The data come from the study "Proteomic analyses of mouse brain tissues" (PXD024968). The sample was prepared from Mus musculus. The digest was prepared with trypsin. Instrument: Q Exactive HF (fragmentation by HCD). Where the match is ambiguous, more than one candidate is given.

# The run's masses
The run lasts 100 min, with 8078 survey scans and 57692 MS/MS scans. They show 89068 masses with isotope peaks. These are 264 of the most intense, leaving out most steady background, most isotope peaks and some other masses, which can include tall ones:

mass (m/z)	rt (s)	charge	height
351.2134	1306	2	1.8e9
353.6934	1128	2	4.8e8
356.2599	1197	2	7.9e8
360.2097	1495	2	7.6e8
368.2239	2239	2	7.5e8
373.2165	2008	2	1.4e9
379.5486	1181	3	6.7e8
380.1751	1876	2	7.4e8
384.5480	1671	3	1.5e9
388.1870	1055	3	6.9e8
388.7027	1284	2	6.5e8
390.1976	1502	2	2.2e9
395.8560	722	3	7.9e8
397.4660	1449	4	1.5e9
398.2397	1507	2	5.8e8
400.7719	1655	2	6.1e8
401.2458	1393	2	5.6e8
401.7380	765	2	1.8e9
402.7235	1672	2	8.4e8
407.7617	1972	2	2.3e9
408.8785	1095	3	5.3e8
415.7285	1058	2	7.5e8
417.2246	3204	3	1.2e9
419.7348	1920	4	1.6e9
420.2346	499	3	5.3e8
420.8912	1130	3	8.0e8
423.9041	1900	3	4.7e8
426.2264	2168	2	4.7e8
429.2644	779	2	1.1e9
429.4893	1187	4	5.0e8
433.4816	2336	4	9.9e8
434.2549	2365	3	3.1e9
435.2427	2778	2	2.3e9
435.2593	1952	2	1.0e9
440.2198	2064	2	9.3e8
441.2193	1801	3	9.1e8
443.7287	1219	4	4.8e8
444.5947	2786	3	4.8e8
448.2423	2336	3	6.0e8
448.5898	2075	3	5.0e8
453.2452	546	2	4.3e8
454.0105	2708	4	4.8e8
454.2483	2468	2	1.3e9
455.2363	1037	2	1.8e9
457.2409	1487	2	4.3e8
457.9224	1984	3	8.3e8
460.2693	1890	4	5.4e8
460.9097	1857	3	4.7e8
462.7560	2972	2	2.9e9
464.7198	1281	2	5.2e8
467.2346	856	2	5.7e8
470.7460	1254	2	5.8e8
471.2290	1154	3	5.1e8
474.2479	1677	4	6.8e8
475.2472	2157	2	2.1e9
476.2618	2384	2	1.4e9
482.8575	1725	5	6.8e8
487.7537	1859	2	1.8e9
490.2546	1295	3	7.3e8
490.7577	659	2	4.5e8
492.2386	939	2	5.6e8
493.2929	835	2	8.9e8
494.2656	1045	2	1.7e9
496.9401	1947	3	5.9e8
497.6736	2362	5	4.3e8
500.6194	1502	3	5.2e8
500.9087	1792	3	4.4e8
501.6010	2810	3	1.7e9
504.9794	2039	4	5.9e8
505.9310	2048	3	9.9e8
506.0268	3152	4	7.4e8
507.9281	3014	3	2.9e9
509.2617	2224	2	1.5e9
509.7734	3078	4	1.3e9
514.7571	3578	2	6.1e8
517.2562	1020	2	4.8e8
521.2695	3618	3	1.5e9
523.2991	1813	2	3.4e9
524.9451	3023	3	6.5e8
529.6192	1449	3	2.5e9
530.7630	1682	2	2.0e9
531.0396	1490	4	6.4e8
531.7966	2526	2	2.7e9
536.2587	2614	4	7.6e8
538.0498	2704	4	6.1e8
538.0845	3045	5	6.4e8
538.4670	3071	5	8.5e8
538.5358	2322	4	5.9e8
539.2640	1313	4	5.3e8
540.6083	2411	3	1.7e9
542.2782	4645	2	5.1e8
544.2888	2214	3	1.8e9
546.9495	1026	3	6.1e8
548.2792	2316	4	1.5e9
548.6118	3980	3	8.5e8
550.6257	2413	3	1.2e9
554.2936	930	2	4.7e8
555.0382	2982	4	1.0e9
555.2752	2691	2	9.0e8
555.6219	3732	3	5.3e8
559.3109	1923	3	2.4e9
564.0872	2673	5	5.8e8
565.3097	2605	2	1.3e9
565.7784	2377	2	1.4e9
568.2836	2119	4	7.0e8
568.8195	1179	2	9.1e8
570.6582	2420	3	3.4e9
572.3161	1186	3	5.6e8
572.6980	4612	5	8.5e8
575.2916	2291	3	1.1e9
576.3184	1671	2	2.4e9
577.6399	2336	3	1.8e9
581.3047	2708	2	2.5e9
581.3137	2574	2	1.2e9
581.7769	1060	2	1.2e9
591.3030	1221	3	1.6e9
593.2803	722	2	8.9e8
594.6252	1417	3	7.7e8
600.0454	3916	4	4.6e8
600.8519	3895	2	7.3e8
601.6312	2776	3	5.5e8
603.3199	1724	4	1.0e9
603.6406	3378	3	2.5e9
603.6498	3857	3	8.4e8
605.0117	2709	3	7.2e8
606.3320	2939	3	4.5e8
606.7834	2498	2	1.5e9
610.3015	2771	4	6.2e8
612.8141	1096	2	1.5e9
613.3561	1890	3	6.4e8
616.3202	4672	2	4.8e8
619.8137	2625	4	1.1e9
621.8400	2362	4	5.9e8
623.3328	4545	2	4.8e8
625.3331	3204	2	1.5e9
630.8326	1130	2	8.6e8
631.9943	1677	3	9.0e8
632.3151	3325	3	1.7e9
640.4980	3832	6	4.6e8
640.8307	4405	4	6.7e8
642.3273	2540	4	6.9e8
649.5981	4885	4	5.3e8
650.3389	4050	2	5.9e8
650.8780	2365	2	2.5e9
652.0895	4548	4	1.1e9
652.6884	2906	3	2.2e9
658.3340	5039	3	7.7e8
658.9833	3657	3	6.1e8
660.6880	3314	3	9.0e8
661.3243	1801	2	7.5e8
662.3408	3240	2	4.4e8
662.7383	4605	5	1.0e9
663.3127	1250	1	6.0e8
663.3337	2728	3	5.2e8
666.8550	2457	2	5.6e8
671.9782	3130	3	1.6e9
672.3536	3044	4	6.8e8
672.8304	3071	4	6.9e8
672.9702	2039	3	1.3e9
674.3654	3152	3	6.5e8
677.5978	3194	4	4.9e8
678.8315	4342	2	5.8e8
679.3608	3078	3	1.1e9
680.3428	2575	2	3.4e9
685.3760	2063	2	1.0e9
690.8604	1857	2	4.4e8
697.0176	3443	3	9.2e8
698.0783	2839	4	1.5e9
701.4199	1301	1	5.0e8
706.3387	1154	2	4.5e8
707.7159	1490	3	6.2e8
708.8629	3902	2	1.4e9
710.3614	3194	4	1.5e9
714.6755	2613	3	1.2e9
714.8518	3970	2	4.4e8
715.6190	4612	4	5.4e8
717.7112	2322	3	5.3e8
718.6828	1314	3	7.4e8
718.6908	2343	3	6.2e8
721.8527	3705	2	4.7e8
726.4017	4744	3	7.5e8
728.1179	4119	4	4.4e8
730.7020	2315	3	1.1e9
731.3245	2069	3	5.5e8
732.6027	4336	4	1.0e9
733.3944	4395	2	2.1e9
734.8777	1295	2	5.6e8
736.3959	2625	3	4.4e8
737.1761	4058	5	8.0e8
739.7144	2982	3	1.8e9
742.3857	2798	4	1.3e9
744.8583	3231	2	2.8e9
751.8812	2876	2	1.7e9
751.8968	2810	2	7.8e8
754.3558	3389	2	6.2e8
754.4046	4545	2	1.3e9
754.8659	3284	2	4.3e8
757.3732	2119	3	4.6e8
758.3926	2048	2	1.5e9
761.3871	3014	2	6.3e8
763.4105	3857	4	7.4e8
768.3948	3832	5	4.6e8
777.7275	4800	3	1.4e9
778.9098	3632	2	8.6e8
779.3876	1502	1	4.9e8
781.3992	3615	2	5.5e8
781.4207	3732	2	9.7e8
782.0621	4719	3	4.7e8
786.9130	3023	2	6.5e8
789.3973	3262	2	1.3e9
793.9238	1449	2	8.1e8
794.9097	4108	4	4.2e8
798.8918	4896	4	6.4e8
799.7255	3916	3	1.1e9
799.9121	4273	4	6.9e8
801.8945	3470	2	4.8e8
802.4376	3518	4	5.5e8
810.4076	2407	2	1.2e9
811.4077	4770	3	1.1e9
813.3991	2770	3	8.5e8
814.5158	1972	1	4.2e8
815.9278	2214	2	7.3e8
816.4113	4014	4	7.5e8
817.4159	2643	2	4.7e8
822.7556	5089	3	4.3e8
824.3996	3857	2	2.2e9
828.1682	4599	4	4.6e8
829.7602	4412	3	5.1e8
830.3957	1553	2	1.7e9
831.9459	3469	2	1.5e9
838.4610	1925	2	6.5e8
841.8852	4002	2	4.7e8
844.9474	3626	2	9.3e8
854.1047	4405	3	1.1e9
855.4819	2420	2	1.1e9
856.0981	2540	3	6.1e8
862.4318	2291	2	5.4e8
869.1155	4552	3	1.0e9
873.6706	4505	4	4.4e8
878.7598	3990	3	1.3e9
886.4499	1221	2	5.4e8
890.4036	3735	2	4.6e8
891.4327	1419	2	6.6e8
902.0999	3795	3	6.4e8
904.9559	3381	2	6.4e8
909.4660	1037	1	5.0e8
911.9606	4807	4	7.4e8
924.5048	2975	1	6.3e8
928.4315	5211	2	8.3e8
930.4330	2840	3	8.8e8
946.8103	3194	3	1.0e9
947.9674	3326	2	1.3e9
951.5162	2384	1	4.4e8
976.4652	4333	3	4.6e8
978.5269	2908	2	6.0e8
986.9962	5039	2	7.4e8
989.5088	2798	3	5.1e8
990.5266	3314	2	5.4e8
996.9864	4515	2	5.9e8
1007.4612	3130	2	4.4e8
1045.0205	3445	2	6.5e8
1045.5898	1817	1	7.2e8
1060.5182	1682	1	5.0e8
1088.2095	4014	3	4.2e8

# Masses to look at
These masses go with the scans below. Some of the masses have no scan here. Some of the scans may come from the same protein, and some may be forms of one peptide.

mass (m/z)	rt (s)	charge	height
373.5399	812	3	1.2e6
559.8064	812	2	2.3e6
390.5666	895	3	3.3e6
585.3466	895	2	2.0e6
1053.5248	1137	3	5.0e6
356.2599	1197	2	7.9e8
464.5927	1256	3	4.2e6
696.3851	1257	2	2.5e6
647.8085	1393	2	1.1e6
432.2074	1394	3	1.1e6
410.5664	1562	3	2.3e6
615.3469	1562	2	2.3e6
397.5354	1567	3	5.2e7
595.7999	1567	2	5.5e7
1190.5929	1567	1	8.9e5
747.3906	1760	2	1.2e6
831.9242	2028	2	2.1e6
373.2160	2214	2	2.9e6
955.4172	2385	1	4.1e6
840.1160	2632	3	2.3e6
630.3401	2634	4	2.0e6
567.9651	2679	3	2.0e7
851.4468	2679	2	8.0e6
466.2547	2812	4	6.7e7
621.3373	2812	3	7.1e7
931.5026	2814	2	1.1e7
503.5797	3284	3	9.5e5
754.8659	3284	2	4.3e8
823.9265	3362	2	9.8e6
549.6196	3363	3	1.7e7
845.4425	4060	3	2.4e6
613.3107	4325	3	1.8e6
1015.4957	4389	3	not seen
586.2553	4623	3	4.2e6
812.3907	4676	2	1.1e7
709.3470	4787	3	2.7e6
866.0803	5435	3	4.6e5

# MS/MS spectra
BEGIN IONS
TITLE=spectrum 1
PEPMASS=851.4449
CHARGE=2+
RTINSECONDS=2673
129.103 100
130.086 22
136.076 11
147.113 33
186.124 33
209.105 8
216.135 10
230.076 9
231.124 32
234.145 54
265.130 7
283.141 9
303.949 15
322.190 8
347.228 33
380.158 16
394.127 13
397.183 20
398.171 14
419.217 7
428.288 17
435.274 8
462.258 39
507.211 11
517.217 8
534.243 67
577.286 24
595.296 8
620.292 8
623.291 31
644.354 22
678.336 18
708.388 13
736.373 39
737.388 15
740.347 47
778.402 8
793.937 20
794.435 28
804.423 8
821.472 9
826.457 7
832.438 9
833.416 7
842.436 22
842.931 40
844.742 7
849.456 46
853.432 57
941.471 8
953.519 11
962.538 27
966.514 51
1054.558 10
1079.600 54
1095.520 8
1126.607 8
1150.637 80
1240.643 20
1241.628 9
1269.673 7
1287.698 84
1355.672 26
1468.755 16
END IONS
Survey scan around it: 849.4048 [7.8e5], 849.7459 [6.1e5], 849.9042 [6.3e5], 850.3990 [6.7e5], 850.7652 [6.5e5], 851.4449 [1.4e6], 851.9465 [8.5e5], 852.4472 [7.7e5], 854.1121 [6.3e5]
Interpretation: DNGKHALIIYDDLSK - 99%
Protein: ATP synthase F(1) complex subunit alpha, mitochondrial (Atp5f1a, Q03265)
Annotation: 129.103 -> y1-H2O, 130.086 -> y1-NH3, 136.076 -> imm. Y, 147.113 -> y1, 186.124 -> internal GK, 209.105 -> internal HA, 216.135 -> y2-H2O, 230.076 -> b2, 234.145 -> y2, 322.190 -> internal HAL, 347.228 -> y3, 394.127 -> internal YDD, 397.183 -> b4-H2O, 398.171 -> b4-NH3, 435.274 -> internal HALI, 462.258 -> y4, 507.211 -> internal IYDD, 534.243 -> b5-H2O, 577.286 -> y5, 595.296 -> a6, 623.291 -> b6, 644.354 -> y11++, 678.336 -> b12++, 708.388 -> y12++, 736.373 -> b7, 740.347 -> y6, 778.402 -> b14++, 793.937 -> y14++, 794.435 -> y14++ M+1, 832.438 -> b8-NH3, 842.436 -> prec-H2O++, 842.931 -> prec-NH3++, 849.456 -> b8, 853.432 -> y7, 962.538 -> b9, 966.514 -> y8, 1079.600 -> y9, 1150.637 -> y10, 1240.643 -> b11, 1269.673 -> y11-H2O, 1287.698 -> y11, 1355.672 -> b12, 1468.755 -> b13

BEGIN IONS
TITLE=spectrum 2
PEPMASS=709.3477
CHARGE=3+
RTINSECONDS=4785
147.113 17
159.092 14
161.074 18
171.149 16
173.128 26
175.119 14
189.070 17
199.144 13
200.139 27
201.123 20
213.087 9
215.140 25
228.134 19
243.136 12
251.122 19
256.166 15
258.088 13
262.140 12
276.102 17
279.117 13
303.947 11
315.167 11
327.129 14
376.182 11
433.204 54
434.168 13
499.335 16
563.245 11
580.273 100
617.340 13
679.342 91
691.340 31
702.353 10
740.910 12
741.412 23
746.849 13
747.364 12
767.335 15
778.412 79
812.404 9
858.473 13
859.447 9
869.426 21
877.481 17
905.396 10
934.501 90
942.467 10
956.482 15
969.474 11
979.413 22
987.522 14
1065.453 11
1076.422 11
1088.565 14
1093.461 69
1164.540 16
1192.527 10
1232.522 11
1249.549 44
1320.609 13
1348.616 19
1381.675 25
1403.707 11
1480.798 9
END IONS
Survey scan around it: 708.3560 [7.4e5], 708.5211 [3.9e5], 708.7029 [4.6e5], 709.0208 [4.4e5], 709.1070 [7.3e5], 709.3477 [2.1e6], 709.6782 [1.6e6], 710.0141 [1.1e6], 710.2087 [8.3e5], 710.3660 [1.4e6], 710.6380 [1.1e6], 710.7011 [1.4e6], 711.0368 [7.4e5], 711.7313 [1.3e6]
Interpretation: GMSLNLEPDNVGVVVFGNDK with a sodium ion in place of a proton (+21.982 Da); the site is not settled - 90%
Protein: ATP synthase F(1) complex subunit alpha, mitochondrial (Atp5f1a, Q03265)
Annotation: 147.113 -> y1, 161.074 -> a2, 171.149 -> internal VV-CO, 173.128 -> internal SL-CO, 189.070 -> b2, 199.144 -> internal VV, 200.139 -> internal LN-CO, 201.123 -> internal SL, 215.140 -> internal LE-CO, 228.134 -> internal LN, 243.136 -> internal LE, 256.166 -> internal VGV, 258.088 -> b3-H2O, 262.140 -> y2, 276.102 -> b3, 315.167 -> internal SLN, 376.182 -> y3, 433.204 -> y4, 434.168 -> internal FGND, 563.245 -> y5-NH3, 580.273 -> y5, 679.342 -> y6, 691.340 -> y13++, 746.849 -> y14-H2O++, 778.412 -> y7, 812.404 -> y15++, 869.426 -> y16++, 877.481 -> y8, 934.501 -> y9, 979.413 -> b9, 1093.461 -> b10, 1164.540 -> a11, 1192.527 -> b11, 1232.522 -> b12-NH3, 1249.549 -> b12, 1348.616 -> b13, 1381.675 -> y13

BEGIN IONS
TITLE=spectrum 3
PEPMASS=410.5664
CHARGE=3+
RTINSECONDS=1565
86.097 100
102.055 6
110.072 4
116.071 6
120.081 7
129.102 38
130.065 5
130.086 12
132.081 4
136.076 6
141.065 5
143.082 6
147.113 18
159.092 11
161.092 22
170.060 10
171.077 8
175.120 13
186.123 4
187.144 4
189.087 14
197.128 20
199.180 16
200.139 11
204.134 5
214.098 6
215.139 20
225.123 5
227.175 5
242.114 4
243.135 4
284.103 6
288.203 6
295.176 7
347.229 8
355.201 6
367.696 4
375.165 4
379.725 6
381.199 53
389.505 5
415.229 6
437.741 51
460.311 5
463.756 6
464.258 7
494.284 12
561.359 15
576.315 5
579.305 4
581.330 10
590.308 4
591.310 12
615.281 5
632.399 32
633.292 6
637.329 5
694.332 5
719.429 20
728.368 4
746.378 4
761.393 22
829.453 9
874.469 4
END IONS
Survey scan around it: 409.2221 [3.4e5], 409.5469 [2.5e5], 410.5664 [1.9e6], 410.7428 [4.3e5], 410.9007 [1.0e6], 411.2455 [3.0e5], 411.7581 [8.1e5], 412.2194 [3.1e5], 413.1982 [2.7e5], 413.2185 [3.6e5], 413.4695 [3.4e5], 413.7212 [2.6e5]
Interpretation: ELIIGDRQTGK - 99%
Protein: ATP synthase F(1) complex subunit alpha, mitochondrial (Atp5f1a, Q03265)
Annotation: 86.097 -> imm. L/I, 102.055 -> a1, 129.102 -> y1-H2O, 130.086 -> y1-NH3, 147.113 -> y1, 186.123 -> y2-H2O, 199.180 -> internal LI-CO, 204.134 -> y2, 215.139 -> a2, 225.123 -> b2-H2O, 227.175 -> internal LI, 243.135 -> b2, 295.176 -> y5++, 381.199 -> y7++, 415.229 -> y4-H2O, 437.741 -> y8++, 494.284 -> y9++, 761.393 -> y7, 874.469 -> y8

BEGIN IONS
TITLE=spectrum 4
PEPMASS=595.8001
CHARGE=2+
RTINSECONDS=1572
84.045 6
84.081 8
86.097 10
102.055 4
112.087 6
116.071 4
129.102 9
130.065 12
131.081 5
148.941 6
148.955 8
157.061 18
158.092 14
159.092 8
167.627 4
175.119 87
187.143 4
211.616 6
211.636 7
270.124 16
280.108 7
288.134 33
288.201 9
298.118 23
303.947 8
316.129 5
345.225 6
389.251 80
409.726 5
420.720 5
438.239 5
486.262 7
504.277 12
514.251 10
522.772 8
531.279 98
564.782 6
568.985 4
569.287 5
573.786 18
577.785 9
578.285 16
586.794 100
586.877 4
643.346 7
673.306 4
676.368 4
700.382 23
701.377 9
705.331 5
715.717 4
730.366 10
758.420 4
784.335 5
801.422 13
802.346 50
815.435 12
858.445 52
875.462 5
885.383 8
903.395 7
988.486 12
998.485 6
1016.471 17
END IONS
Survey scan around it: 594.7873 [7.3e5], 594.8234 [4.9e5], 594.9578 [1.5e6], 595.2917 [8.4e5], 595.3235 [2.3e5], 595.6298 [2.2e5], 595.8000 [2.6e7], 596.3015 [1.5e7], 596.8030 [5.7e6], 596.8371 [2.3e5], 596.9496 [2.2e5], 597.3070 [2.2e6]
Interpretation: EWGTGRDTLR - 99%
Protein: Sarcoplasmic/endoplasmic reticulum calcium ATPase 1 (Atp2a1, Q8R429)
Annotation: 84.045 -> imm. E-H2O, 86.097 -> imm. L/I, 102.055 -> a1, 112.087 -> imm. R-NH3, 158.092 -> y1-NH3, 159.092 -> imm. W, 175.119 -> y1, 288.134 -> a2, 288.201 -> y2, 298.118 -> b2-H2O, 316.129 -> b2, 389.251 -> y3, 409.726 -> y7++, 438.239 -> y8++, 486.262 -> y4-H2O, 504.277 -> y4, 531.279 -> y9++, 586.794 -> prec-H2O++, 643.346 -> y5-NH3, 784.335 -> b7-H2O, 801.422 -> y7-NH3, 802.346 -> b7, 858.445 -> y8-NH3, 875.462 -> y8, 885.383 -> b8-H2O, 903.395 -> b8, 988.486 -> a9, 1016.471 -> b9

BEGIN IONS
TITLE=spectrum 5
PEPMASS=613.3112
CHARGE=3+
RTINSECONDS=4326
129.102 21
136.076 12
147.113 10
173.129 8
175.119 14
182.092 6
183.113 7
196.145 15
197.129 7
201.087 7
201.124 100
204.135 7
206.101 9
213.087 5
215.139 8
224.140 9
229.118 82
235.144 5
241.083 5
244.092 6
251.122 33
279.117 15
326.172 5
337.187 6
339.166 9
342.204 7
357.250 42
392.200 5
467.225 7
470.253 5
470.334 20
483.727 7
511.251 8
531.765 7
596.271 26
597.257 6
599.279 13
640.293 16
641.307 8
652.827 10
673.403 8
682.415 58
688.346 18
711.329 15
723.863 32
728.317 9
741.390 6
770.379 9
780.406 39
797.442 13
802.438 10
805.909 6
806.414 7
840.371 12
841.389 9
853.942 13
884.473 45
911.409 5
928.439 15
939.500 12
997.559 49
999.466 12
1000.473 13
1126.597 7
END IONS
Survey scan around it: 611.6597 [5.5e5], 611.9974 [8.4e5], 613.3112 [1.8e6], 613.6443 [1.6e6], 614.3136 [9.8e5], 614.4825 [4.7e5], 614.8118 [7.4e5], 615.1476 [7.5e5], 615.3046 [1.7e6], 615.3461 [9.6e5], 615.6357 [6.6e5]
Interpretation: MFLAALESSLDREAER - 90%
Protein: Tripartite motif-containing protein 72 (Trim72, Q1XH17)
Annotation: 175.119 -> y1, 251.122 -> a2, 279.117 -> b2, 392.200 -> b3, 531.765 -> y9++, 652.827 -> y11++, 688.346 -> y12++, 723.863 -> y13++, 780.406 -> y14++, 853.942 -> y15++

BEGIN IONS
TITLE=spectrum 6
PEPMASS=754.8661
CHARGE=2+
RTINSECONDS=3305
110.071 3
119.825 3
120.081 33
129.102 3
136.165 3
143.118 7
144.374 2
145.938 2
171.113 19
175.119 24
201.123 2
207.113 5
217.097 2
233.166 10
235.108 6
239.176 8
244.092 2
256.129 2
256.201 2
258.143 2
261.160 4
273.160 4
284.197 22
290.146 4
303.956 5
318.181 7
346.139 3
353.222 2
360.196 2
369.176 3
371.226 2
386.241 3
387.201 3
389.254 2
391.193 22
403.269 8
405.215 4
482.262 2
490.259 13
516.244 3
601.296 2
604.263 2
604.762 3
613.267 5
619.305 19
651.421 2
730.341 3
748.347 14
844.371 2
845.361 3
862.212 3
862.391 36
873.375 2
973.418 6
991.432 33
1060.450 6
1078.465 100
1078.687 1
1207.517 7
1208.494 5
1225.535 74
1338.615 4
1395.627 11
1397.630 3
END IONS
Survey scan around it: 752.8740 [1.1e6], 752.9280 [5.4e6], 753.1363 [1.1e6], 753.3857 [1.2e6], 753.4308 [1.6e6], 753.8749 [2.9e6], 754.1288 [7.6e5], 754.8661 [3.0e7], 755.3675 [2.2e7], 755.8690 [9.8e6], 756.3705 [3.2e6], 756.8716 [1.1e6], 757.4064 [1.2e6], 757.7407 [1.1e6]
Interpretation: IGIFSENEEVTDR - 99%
Protein: Sarcoplasmic/endoplasmic reticulum calcium ATPase 1 (Atp2a1, Q8R429)
Annotation: 120.081 -> imm. F, 143.118 -> a2, 171.113 -> b2, 175.119 -> y1, 201.123 -> internal VT, 207.113 -> internal FS-CO, 217.097 -> internal FS-H2O, 233.166 -> internal IF-CO, 235.108 -> internal FS, 244.092 -> internal EN, 256.201 -> a3, 261.160 -> internal IF, 284.197 -> b3, 290.146 -> y2, 318.181 -> internal GIF, 391.193 -> y3, 405.215 -> internal GIFS, 490.259 -> y4, 601.296 -> y5-H2O, 604.263 -> y10-H2O++, 604.762 -> y10-NH3++, 613.267 -> y10++, 619.305 -> y5, 730.341 -> y6-H2O, 748.347 -> y6, 844.371 -> y7-H2O, 845.361 -> y7-NH3, 862.391 -> y7, 973.418 -> y8-H2O, 991.432 -> y8, 1060.450 -> y9-H2O, 1078.465 -> y9, 1207.517 -> y10-H2O, 1225.535 -> y10, 1338.615 -> y11, 1395.627 -> y12

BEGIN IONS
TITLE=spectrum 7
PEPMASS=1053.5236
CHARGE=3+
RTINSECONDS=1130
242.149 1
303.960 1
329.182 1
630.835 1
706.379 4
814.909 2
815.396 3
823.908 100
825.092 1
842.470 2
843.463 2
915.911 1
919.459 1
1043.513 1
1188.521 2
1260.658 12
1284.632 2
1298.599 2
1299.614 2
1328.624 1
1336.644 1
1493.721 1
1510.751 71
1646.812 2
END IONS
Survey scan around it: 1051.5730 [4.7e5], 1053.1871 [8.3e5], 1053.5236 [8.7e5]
Interpretation: unassigned

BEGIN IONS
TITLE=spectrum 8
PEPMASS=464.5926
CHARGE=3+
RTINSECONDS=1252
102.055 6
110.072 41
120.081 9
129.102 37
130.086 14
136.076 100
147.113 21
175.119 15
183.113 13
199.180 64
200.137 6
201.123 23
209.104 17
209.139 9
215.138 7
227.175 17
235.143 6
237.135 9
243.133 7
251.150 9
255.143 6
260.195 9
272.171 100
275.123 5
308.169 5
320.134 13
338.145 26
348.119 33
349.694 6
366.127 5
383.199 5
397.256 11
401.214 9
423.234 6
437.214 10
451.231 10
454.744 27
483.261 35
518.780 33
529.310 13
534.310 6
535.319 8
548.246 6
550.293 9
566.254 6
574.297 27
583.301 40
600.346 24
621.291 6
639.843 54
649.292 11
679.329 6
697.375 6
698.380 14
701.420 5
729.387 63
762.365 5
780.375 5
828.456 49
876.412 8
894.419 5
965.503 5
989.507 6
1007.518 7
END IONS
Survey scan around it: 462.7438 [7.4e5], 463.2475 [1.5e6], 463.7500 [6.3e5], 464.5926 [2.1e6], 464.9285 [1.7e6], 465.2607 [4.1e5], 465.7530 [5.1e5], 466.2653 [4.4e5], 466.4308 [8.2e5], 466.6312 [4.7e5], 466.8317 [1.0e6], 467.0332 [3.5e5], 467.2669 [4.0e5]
Interpretation: ILEAHVEAKEPR - 99%
Protein: Tripartite motif-containing protein 72 (Trim72, Q1XH17)
Annotation: 102.055 -> imm. E, 110.072 -> imm. H, 175.119 -> y1, 199.180 -> a2, 200.137 -> internal AK, 209.104 -> internal AH, 209.139 -> internal HV-CO, 215.138 -> internal LE-CO, 227.175 -> b2, 237.135 -> internal HV, 243.133 -> internal LE, 255.143 -> y2-NH3, 272.171 -> y2, 308.169 -> internal AHV, 320.134 -> internal EAH-H2O, 338.145 -> internal EAH, 401.214 -> y3, 437.214 -> internal EAHV, 451.231 -> internal LEAH, 483.261 -> y8++, 518.780 -> y9++, 529.310 -> y4, 574.297 -> y10-H2O++, 583.301 -> y10++, 600.346 -> y5, 639.843 -> y11++, 729.387 -> y6, 828.456 -> y7

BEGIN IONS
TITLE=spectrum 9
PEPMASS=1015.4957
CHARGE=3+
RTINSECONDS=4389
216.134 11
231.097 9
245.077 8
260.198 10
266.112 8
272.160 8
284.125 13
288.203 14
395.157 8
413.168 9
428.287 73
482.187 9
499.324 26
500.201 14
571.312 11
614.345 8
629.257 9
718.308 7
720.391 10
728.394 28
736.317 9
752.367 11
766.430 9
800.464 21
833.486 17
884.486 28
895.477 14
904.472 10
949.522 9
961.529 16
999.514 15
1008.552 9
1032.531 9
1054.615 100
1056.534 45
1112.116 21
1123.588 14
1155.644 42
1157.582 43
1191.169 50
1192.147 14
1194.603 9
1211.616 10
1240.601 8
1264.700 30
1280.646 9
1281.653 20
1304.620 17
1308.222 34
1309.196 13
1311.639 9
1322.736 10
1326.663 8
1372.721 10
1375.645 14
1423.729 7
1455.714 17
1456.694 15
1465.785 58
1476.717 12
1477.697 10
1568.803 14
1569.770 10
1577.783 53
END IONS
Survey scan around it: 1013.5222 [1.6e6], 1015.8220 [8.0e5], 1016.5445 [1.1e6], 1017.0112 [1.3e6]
Interpretation: SKIVEYLQSYDEITAM[Oxidation]TGDGVNDAPALK - 99%
Protein: Sarcoplasmic/endoplasmic reticulum calcium ATPase 1 (Atp2a1, Q8R429)
Annotation: 216.134 -> b2, 260.198 -> y2, 284.125 -> internal DAP, 428.287 -> b4, 499.324 -> y5, 614.345 -> y6, 720.391 -> b6, 728.394 -> y7, 833.486 -> b7, 884.486 -> y9, 961.529 -> b8, 999.514 -> y10, 1056.534 -> y11, 1157.582 -> y12, 1194.603 -> b10-NH3, 1304.620 -> y13, 1326.663 -> b11, 1375.645 -> y14, 1455.714 -> b12, 1476.717 -> y15, 1568.803 -> b13

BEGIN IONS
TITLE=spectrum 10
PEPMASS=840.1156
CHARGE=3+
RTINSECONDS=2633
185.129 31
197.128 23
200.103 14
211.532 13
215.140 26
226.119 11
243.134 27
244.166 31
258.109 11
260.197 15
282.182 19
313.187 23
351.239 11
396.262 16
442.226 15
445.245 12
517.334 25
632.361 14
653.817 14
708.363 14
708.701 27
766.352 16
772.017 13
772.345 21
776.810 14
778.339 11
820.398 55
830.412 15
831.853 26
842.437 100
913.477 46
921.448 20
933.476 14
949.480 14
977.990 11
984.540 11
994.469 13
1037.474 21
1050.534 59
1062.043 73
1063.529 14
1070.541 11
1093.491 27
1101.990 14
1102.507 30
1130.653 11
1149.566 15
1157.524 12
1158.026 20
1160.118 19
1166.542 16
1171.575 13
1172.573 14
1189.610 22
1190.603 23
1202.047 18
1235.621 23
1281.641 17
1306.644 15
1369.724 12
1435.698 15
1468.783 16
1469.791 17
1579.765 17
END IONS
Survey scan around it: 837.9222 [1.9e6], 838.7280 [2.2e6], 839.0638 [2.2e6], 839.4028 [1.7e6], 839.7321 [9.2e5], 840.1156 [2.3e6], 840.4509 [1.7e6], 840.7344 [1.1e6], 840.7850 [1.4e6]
Interpretation: KAPVPALYVTEAEVHAPASQSQPK - 90%
Protein: non-specific serine/threonine protein kinase (Obscn, E9QQ96)
Annotation: 244.166 -> y2, 282.182 -> internal PAL, 396.262 -> b4, 442.226 -> y4-NH3, 445.245 -> internal PALY, 842.437 -> y8, 913.477 -> y9, 921.448 -> y17++, 977.990 -> y18++, 1050.534 -> y10, 1062.043 -> y20++, 1160.118 -> y22++, 1369.724 -> b13, 1468.783 -> b14, 1469.791 -> b14 M+1, 1579.765 -> y15

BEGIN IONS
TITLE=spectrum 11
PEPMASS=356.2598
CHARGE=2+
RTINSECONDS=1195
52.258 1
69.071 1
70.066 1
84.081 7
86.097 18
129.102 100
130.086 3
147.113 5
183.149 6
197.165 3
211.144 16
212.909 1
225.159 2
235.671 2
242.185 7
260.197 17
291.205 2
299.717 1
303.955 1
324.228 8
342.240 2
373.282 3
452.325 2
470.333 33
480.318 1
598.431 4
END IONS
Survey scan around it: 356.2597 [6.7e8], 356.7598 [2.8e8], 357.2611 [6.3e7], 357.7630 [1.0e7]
Interpretation: unassigned

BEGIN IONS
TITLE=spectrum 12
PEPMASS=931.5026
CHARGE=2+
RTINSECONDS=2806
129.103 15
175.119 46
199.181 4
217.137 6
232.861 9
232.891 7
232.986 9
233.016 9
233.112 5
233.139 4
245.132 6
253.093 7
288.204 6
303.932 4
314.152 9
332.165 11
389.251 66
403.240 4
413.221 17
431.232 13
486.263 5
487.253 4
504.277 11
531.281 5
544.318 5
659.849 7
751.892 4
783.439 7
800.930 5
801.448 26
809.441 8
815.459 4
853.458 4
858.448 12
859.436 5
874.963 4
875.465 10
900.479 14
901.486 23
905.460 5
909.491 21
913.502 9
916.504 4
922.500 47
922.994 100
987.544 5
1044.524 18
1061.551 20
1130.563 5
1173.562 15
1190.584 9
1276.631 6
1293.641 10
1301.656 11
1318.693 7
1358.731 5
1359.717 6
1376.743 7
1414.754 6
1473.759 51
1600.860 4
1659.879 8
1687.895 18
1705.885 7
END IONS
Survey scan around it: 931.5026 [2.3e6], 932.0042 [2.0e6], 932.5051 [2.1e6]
Compared with scan 4, the neutral mass is about 671.40 Da heavier. Recurring here: that scan's y1, y2, y3, y4, y8 and y9++. Shifted by that mass: that scan's b2 to 987.544 (b8 here), b7 to 1473.759 (b13 here), b9 to 1687.895 (b15 here).
Interpretation: IMSVIKEWGTGRDTLR - 99%
Protein: Sarcoplasmic/endoplasmic reticulum calcium ATPase 1 (Atp2a1, Q8R429)
Annotation: 175.119 -> y1, 217.137 -> a2, 245.132 -> b2, 288.204 -> y2, 314.152 -> b3-H2O, 332.165 -> b3, 389.251 -> y3, 403.240 -> a4, 413.221 -> b4-H2O, 431.232 -> b4, 486.263 -> y4-H2O, 487.253 -> y4-NH3, 504.277 -> y4, 531.281 -> y9++, 544.318 -> b5, 659.849 -> y11++, 783.439 -> b7-H2O, 800.930 -> y14-NH3++, 801.448 -> b7, 809.441 -> y14++, 858.448 -> y8-NH3, 874.963 -> y15++, 875.465 -> y8, 922.500 -> prec-H2O++, 922.994 -> prec-NH3++, 987.544 -> b8, 1044.524 -> y9-NH3, 1061.551 -> y9, 1173.562 -> y10-NH3, 1190.584 -> y10, 1301.656 -> y11-NH3, 1318.693 -> y11, 1358.731 -> b12, 1414.754 -> y12-NH3, 1473.759 -> b13, 1600.860 -> y14-NH3, 1687.895 -> b15

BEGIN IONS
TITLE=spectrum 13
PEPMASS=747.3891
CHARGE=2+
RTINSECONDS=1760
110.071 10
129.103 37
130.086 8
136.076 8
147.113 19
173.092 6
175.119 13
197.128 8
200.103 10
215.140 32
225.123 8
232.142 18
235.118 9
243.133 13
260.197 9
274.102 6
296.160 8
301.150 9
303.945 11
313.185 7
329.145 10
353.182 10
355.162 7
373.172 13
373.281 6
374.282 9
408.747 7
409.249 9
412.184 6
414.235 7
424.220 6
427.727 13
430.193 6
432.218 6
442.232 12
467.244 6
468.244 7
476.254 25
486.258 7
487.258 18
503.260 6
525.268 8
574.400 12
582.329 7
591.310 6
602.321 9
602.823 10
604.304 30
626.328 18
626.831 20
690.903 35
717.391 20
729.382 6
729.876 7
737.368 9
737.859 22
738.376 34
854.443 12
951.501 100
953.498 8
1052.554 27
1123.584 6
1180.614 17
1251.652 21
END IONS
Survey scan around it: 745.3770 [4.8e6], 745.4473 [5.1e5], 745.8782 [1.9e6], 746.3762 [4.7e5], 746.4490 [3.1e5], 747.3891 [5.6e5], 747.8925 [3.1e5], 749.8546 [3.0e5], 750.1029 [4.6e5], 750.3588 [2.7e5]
Interpretation: EIAGATPHITAAEGR - 99%
Protein: MICOS complex subunit Mic60 (Immt, Q8CAQ8)
Annotation: 110.071 -> imm. H, 173.092 -> internal AT, 175.119 -> y1, 200.103 -> internal AGA, 215.140 -> a2, 225.123 -> b2-H2O, 232.142 -> y2, 235.118 -> internal PH, 243.133 -> b2, 296.160 -> b3-H2O, 301.150 -> internal AGAT, 313.185 -> internal IAGA, 329.145 -> internal AAEG, 353.182 -> b4-H2O, 373.172 -> internal TAAE, 414.235 -> a5, 424.220 -> b5-H2O, 427.727 -> y8++, 432.218 -> y4, 442.232 -> b5, 467.244 -> y9-H2O++, 476.254 -> y9++, 487.258 -> b10-H2O++, 503.260 -> y5, 525.268 -> b6-H2O, 604.304 -> y6, 626.328 -> y13++, 626.831 -> y13++ M+1, 717.391 -> y7, 738.376 -> prec-H2O++, 854.443 -> y8, 951.501 -> y9, 1052.554 -> y10, 1123.584 -> y11, 1180.614 -> y12, 1251.652 -> y13

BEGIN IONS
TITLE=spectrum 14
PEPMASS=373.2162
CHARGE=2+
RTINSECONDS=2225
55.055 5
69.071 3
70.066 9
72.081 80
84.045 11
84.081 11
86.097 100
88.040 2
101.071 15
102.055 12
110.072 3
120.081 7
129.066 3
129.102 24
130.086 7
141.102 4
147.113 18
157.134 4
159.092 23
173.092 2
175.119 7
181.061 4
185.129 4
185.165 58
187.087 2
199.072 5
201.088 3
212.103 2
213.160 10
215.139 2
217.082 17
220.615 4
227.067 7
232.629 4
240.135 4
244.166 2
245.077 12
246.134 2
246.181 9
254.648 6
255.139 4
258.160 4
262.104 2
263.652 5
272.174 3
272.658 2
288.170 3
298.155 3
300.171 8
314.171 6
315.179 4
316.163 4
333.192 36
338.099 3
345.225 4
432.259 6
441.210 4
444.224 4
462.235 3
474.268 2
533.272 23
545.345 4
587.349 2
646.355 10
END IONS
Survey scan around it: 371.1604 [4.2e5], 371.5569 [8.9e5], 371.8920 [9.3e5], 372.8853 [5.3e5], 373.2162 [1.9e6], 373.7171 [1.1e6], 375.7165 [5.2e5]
Interpretation: EALSGLR - 75%; alternatively AELGVTR - 15%
Another sequence also explains some of the peaks.
Protein: F-box and leucine-rich repeat protein 9 (Fbxl9, A0A1B0GQY9), if the peptide is right
Annotation, assuming the first: 84.045 -> imm. E-H2O, 86.097 -> imm. L/I, 102.055 -> a1, 173.092 -> a2, 175.119 -> y1, 201.088 -> b2, 314.171 -> b3, 345.225 -> y3, 432.259 -> y4, 545.345 -> y5

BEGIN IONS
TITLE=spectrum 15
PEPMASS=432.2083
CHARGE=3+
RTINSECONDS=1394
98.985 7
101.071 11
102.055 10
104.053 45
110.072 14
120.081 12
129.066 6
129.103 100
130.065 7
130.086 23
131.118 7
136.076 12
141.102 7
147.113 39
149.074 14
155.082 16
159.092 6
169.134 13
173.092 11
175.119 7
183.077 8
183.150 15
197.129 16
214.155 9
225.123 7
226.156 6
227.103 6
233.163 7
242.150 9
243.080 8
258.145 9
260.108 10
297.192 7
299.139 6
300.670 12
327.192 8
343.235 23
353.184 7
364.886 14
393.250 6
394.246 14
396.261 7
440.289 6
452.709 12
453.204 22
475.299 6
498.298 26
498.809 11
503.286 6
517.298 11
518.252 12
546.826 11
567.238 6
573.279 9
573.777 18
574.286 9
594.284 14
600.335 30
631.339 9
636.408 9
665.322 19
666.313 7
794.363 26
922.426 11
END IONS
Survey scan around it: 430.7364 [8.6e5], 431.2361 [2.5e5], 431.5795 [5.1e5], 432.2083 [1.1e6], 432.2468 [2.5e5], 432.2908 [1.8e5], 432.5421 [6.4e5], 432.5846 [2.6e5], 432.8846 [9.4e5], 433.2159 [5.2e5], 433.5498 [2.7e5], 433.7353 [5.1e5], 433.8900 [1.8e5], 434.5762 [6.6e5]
Interpretation: MQLQEAC[Carbamidomethyl]MRK - 99%
Protein: Tripartite motif-containing protein 72 (Trim72, Q1XH17)
Annotation: 101.071 -> imm. Q, 102.055 -> imm. E, 104.053 -> imm. M, 129.103 -> y1-H2O, 130.086 -> y1-NH3, 147.113 -> y1, 243.080 -> b2-NH3, 260.108 -> b2, 452.709 -> y7-H2O++, 453.204 -> y7-NH3++, 518.252 -> y8++, 573.279 -> y9-H2O++, 573.777 -> y9-NH3++, 594.284 -> y4, 665.322 -> y5, 794.363 -> y6, 922.426 -> y7

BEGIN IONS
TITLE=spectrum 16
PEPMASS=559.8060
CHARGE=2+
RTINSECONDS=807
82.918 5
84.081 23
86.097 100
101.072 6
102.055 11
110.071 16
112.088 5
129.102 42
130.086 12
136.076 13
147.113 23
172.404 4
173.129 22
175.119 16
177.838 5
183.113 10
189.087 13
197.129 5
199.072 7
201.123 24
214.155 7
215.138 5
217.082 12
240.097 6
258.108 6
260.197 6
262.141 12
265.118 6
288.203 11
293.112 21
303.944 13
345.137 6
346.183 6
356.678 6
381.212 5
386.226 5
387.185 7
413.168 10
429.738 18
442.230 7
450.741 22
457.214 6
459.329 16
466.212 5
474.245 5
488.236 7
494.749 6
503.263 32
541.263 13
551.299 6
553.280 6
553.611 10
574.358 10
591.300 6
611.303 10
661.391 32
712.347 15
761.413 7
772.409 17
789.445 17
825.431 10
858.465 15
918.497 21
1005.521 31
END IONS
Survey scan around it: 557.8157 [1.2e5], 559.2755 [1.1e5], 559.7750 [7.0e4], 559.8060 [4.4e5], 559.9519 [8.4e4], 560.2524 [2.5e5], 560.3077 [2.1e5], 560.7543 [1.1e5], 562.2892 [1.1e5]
Interpretation: ISEQSDAKLK - 99%
Protein: ATP synthase F(1) complex subunit alpha, mitochondrial (Atp5f1a, Q03265)
Annotation: 84.081 -> imm. K-NH3, 86.097 -> imm. L/I, 101.072 -> imm. Q, 102.055 -> imm. E, 129.102 -> y1-H2O, 130.086 -> y1-NH3, 147.113 -> y1, 173.129 -> a2, 183.113 -> b2-H2O, 189.087 -> internal SE-CO, 199.072 -> internal SE-H2O, 201.123 -> b2, 217.082 -> internal SE, 240.097 -> internal EQ-H2O, 258.108 -> internal EQ, 260.197 -> y2, 345.137 -> internal SEQ, 386.226 -> y7-H2O++, 450.741 -> y8-H2O++, 459.329 -> y4, 494.749 -> y9-NH3++, 503.263 -> y9++, 551.299 -> prec-NH3++, 574.358 -> y5, 661.391 -> y6, 789.445 -> y7, 918.497 -> y8, 1005.521 -> y9
Probably co-isolated: YEITHQGNR, 2+, precursor 559.27. Ions: 175.119 -> y1, 293.112 -> b2, 346.183 -> y3, 474.245 -> y4, 611.303 -> y5, 712.347 -> y6, 825.431 -> y7

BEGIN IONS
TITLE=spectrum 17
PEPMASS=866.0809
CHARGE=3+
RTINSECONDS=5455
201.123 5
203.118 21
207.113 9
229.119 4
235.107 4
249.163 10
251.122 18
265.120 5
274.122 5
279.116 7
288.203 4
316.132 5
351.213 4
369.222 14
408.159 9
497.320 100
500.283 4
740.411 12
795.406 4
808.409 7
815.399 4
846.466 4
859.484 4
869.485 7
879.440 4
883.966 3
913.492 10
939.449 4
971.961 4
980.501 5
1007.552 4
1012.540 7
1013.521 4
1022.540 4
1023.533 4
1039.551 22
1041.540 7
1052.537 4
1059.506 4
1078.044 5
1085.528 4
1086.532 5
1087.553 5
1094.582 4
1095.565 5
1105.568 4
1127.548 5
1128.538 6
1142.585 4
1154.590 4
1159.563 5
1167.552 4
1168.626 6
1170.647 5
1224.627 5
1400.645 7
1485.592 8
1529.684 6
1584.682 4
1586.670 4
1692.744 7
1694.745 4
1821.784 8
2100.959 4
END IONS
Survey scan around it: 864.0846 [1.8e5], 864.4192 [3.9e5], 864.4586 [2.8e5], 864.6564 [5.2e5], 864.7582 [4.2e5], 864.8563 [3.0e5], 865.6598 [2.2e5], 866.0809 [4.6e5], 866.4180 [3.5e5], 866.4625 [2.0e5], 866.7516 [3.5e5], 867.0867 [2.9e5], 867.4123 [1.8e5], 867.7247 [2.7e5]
Interpretation: FMEYEMDLTFVGVVGMLDPPRK plus a sodium ion in place of a proton (+21.982 Da), site not determined - 40%; alternatively another sequence or form - 60%
Protein: Sarcoplasmic/endoplasmic reticulum calcium ATPase 1 (Atp2a1, Q8R429), if the peptide is right
Annotation: 249.163 -> y4++, 251.122 -> a2, 279.116 -> b2, 351.213 -> internal PPR, 408.159 -> b3, 497.320 -> y4, 913.492 -> y8, 1013.521 -> y18++, 1086.532 -> y19-NH3++, 1159.563 -> y20++, 1485.592 -> b12, 1584.682 -> b13

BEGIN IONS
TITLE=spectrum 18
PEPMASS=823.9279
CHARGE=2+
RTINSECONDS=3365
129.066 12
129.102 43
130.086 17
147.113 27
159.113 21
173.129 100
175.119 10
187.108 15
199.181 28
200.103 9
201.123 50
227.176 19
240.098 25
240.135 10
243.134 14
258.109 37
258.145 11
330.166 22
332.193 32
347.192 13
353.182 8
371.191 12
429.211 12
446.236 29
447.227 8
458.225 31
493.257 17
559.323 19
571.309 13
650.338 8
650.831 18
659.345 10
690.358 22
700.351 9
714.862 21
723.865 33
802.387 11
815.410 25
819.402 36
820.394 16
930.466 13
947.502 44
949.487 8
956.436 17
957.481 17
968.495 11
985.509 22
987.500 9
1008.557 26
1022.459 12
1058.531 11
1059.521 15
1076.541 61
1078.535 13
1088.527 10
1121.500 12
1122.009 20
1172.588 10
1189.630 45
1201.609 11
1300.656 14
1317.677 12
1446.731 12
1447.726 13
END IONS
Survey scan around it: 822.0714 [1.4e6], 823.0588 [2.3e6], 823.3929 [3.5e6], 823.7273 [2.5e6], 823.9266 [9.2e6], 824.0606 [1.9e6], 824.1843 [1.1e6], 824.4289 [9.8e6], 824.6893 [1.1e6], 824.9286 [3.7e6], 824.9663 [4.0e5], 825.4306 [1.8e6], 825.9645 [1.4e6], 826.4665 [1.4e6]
Interpretation: SIEQLEKEMLNGQK - 99%
Protein: Glycerol-3-phosphate dehydrogenase [NAD(+)], cytoplasmic (Gpd1, P13707)
Annotation: 129.102 -> y1-H2O, 130.086 -> y1-NH3, 147.113 -> y1, 173.129 -> a2, 201.123 -> b2, 240.098 -> internal EQ-H2O, 243.134 -> internal IE, 258.109 -> internal EQ, 258.145 -> y2-NH3, 330.166 -> b3, 332.193 -> y3, 353.182 -> internal IEQ-H2O, 371.191 -> internal IEQ, 429.211 -> y4-NH3, 446.236 -> y4, 458.225 -> b4, 559.323 -> y5, 571.309 -> b5, 650.338 -> y11-H2O++, 650.831 -> y11-NH3++, 659.345 -> y11++, 690.358 -> y6, 700.351 -> b6, 714.862 -> y12-H2O++, 723.865 -> y12++, 815.410 -> prec-NH3++, 819.402 -> y7, 930.466 -> y8-NH3, 947.502 -> y8, 957.481 -> b8, 1058.531 -> y9-H2O, 1059.521 -> y9-NH3, 1076.541 -> y9, 1088.527 -> b9, 1172.588 -> y10-NH3, 1189.630 -> y10, 1201.609 -> b10, 1300.656 -> y11-NH3, 1317.677 -> y11, 1446.731 -> y12, 1447.726 -> y12 M+1

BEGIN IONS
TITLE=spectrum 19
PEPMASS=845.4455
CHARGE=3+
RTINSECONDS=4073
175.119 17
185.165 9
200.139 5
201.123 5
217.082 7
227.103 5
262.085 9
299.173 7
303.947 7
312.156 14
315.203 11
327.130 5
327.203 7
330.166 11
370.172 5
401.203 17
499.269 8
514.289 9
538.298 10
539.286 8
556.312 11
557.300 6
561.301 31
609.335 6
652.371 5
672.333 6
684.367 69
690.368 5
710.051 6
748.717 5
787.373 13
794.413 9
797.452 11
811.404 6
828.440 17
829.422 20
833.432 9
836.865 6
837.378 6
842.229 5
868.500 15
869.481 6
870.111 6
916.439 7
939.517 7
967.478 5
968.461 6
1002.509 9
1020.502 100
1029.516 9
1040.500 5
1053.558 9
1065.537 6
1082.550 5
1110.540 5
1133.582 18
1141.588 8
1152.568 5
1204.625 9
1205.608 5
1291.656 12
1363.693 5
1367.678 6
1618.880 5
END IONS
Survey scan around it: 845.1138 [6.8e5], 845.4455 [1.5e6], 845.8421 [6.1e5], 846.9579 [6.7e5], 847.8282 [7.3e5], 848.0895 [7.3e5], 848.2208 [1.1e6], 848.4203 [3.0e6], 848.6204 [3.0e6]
Interpretation: DTIALLC[Carbamidomethyl]KPEPELNAAIPSANPAK as its M+1 isotope - 75%; alternatively DTIALLC[Carbamidomethyl]KPEPELN[Deamidated]AAIPSANPAK - 10%; alternatively another sequence or form - 15%
The extra dalton could be deamidation or an isotope peak.
Protein: Programmed cell death 6-interacting protein (Pdcd6ip, Q9WU78)
Annotation, assuming the first: 200.139 -> y2-H2O, 201.123 -> y2-NH3, 217.082 -> b2, 299.173 -> internal LNA, 312.156 -> b3-H2O, 315.203 -> y3, 330.166 -> b3, 370.172 -> internal PSAN, 401.203 -> b4, 499.269 -> internal LC[Carbamidomethyl]KP, 514.289 -> b5, 684.367 -> y7, 797.452 -> y8, 833.432 -> b15++, 868.500 -> y9, 939.517 -> y10, 1053.558 -> y11, 1141.588 -> b10, 1367.678 -> b12

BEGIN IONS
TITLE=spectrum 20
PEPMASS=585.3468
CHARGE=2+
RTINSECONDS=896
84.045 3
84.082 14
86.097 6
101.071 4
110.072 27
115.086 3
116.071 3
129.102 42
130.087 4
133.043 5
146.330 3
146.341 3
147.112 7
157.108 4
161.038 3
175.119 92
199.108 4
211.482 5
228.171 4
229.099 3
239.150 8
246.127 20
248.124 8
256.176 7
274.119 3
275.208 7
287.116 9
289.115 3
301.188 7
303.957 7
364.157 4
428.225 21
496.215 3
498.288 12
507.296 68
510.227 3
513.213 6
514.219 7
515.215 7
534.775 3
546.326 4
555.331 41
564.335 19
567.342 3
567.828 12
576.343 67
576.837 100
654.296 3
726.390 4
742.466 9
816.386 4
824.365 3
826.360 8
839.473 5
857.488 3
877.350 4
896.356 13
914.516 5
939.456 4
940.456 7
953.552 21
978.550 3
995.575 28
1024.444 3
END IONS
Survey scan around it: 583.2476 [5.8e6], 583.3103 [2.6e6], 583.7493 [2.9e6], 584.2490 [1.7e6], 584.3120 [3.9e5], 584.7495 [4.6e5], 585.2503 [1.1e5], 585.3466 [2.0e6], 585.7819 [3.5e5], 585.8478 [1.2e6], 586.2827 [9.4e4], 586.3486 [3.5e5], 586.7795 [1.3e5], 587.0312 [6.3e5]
Interpretation: VRGDAGVALRR - 99%
Protein: Tripartite motif-containing protein 72 (Trim72, Q1XH17)
Annotation: 86.097 -> imm. L/I, 157.108 -> y1-H2O, 175.119 -> y1, 239.150 -> b2-NH3, 256.176 -> b2, 428.225 -> b4, 498.288 -> b10++, 576.343 -> prec-H2O++, 576.837 -> prec-NH3++, 726.390 -> b8, 742.466 -> y7, 839.473 -> b9, 857.488 -> y8, 914.516 -> y9, 978.550 -> b10-NH3, 995.575 -> b10

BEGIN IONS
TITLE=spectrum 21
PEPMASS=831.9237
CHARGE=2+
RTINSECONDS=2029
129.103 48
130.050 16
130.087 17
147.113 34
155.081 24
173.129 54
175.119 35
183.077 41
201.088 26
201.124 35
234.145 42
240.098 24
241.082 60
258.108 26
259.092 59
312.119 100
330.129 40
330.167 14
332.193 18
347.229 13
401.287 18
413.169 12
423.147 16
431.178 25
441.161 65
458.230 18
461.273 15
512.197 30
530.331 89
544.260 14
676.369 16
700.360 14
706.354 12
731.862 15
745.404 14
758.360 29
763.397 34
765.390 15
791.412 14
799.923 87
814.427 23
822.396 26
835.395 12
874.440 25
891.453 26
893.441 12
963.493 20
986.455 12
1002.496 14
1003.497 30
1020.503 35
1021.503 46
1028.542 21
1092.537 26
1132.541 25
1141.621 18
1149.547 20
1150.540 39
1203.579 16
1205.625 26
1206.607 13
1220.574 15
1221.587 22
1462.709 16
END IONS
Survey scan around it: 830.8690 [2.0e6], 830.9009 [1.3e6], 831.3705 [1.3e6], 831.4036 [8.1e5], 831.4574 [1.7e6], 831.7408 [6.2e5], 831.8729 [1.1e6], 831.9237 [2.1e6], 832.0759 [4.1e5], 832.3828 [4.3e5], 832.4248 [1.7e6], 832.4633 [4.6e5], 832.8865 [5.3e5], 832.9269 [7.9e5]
Against scan 18, the neutral mass is about 15.99 Da heavier. Shared peaks include that scan's b2, b3, b4, b6, y1 and y3. Moved by the same mass: scan 18's y6 to 706.354, y7 to 835.395, y8 to 963.493, y9 to 1092.537, y10 to 1205.625.
Interpretation: SIEQLEKEM[Oxidation]LNGQK - 99%
Protein: Glycerol-3-phosphate dehydrogenase [NAD(+)], cytoplasmic (Gpd1, P13707)
Annotation: 129.103 -> y1-H2O, 130.087 -> y1-NH3, 147.113 -> y1, 173.129 -> a2, 201.124 -> b2, 330.167 -> b3, 332.193 -> y3, 458.230 -> b4, 544.260 -> b9-NH3++, 700.360 -> b6, 706.354 -> y6, 731.862 -> y12++, 799.923 -> prec-CH4SO++, 835.395 -> y7, 963.493 -> y8, 1028.542 -> y9-CH4SO, 1092.537 -> y9, 1141.621 -> y10-CH4SO, 1205.625 -> y10, 1462.709 -> y12

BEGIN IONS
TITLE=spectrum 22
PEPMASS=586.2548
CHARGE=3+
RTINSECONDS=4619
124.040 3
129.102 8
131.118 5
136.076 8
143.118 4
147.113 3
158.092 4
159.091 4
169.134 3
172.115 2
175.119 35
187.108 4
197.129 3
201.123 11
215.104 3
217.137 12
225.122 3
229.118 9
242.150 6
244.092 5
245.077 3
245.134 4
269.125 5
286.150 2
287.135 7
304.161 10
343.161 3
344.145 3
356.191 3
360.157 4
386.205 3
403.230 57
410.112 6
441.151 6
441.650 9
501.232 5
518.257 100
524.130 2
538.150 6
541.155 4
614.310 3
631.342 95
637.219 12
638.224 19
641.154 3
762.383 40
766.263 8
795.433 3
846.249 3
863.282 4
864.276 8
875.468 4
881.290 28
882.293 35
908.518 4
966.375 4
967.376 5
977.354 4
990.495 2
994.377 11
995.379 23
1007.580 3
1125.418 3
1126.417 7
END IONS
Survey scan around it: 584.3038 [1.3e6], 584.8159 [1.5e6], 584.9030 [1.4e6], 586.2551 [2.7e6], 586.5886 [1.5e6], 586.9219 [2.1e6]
Interpretation: unidentified

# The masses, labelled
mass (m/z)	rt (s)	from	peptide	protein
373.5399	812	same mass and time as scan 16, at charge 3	ISEQSDAKLK	Atp5f1a
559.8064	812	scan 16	ISEQSDAKLK	Atp5f1a
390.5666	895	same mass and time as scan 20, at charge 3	VRGDAGVALRR	Trim72
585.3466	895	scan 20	VRGDAGVALRR	Trim72
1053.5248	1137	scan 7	not assigned	-
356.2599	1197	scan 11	not assigned	-
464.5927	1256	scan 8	ILEAHVEAKEPR	Trim72
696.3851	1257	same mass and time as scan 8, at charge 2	ILEAHVEAKEPR	Trim72
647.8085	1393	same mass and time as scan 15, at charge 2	MQLQEAC[Carbamidomethyl]MRK	Trim72
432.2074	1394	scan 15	MQLQEAC[Carbamidomethyl]MRK	Trim72
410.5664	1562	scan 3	ELIIGDRQTGK	Atp5f1a
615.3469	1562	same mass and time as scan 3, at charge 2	ELIIGDRQTGK	Atp5f1a
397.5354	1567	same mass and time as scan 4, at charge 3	EWGTGRDTLR	Atp2a1
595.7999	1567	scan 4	EWGTGRDTLR	Atp2a1
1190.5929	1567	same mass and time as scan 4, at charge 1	EWGTGRDTLR	Atp2a1
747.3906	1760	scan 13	EIAGATPHITAAEGR	Immt
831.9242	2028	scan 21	SIEQLEKEM[Oxidation]LNGQK	Gpd1
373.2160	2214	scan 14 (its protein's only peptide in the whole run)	EALSGLR (uncertain)	Fbxl9, if the peptide is right (rests on one peptide)
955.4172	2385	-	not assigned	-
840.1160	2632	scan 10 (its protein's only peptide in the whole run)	KAPVPALYVTEAEVHAPASQSQPK	Obscn (rests on one peptide)
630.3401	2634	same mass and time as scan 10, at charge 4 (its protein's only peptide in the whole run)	KAPVPALYVTEAEVHAPASQSQPK	Obscn (rests on one peptide)
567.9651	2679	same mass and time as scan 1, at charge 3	DNGKHALIIYDDLSK	Atp5f1a
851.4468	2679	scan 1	DNGKHALIIYDDLSK	Atp5f1a
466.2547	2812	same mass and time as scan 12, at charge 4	IMSVIKEWGTGRDTLR	Atp2a1
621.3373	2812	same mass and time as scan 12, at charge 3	IMSVIKEWGTGRDTLR	Atp2a1
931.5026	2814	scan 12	IMSVIKEWGTGRDTLR	Atp2a1
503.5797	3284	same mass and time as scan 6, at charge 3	IGIFSENEEVTDR	Atp2a1
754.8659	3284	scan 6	IGIFSENEEVTDR	Atp2a1
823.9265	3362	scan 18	SIEQLEKEMLNGQK	Gpd1
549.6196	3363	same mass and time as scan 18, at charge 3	SIEQLEKEMLNGQK	Gpd1
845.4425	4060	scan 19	DTIALLC[Carbamidomethyl]KPEPELNAAIPSANPAK as its M+1 isotope (uncertain)	Pdcd6ip
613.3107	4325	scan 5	MFLAALESSLDREAER	Trim72
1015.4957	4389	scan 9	SKIVEYLQSYDEITAM[Oxidation]TGDGVNDAPALK	Atp2a1
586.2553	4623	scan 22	not assigned	-
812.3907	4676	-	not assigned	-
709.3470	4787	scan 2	GMSLNLEPDNVGVVVFGNDK and a sodium ion in place of a proton (+21.982 Da), position not fixed by the fragments	Atp5f1a
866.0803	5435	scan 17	FMEYEMDLTFVGVVGMLDPPRK with a sodium ion in place of a proton (+21.982 Da); the site is not settled (only a guess)	Atp2a1, if the peptide is right

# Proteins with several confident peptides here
- Scans 1, 2, 3 and 16: 4 peptides of ATP synthase F(1) complex subunit alpha, mitochondrial (Atp5f1a, Q03265). These scans cover residues 104-123, 208-218, 302-316 and 532-541 of its 553 residues.
- Scans 4, 6, 9 and 12: 4 peptides of Sarcoplasmic/endoplasmic reticulum calcium ATPase 1 (Atp2a1, Q8R429). These scans cover residues 545-560, 639-651 and 685-712 of its 994 residues. Scan 17 may belong here too.
- Scans 5, 8, 15 and 20: 4 peptides of Tripartite motif-containing protein 72 (Trim72, Q1XH17). These scans cover residues 138-147, 181-207 and 390-401 of its 477 residues.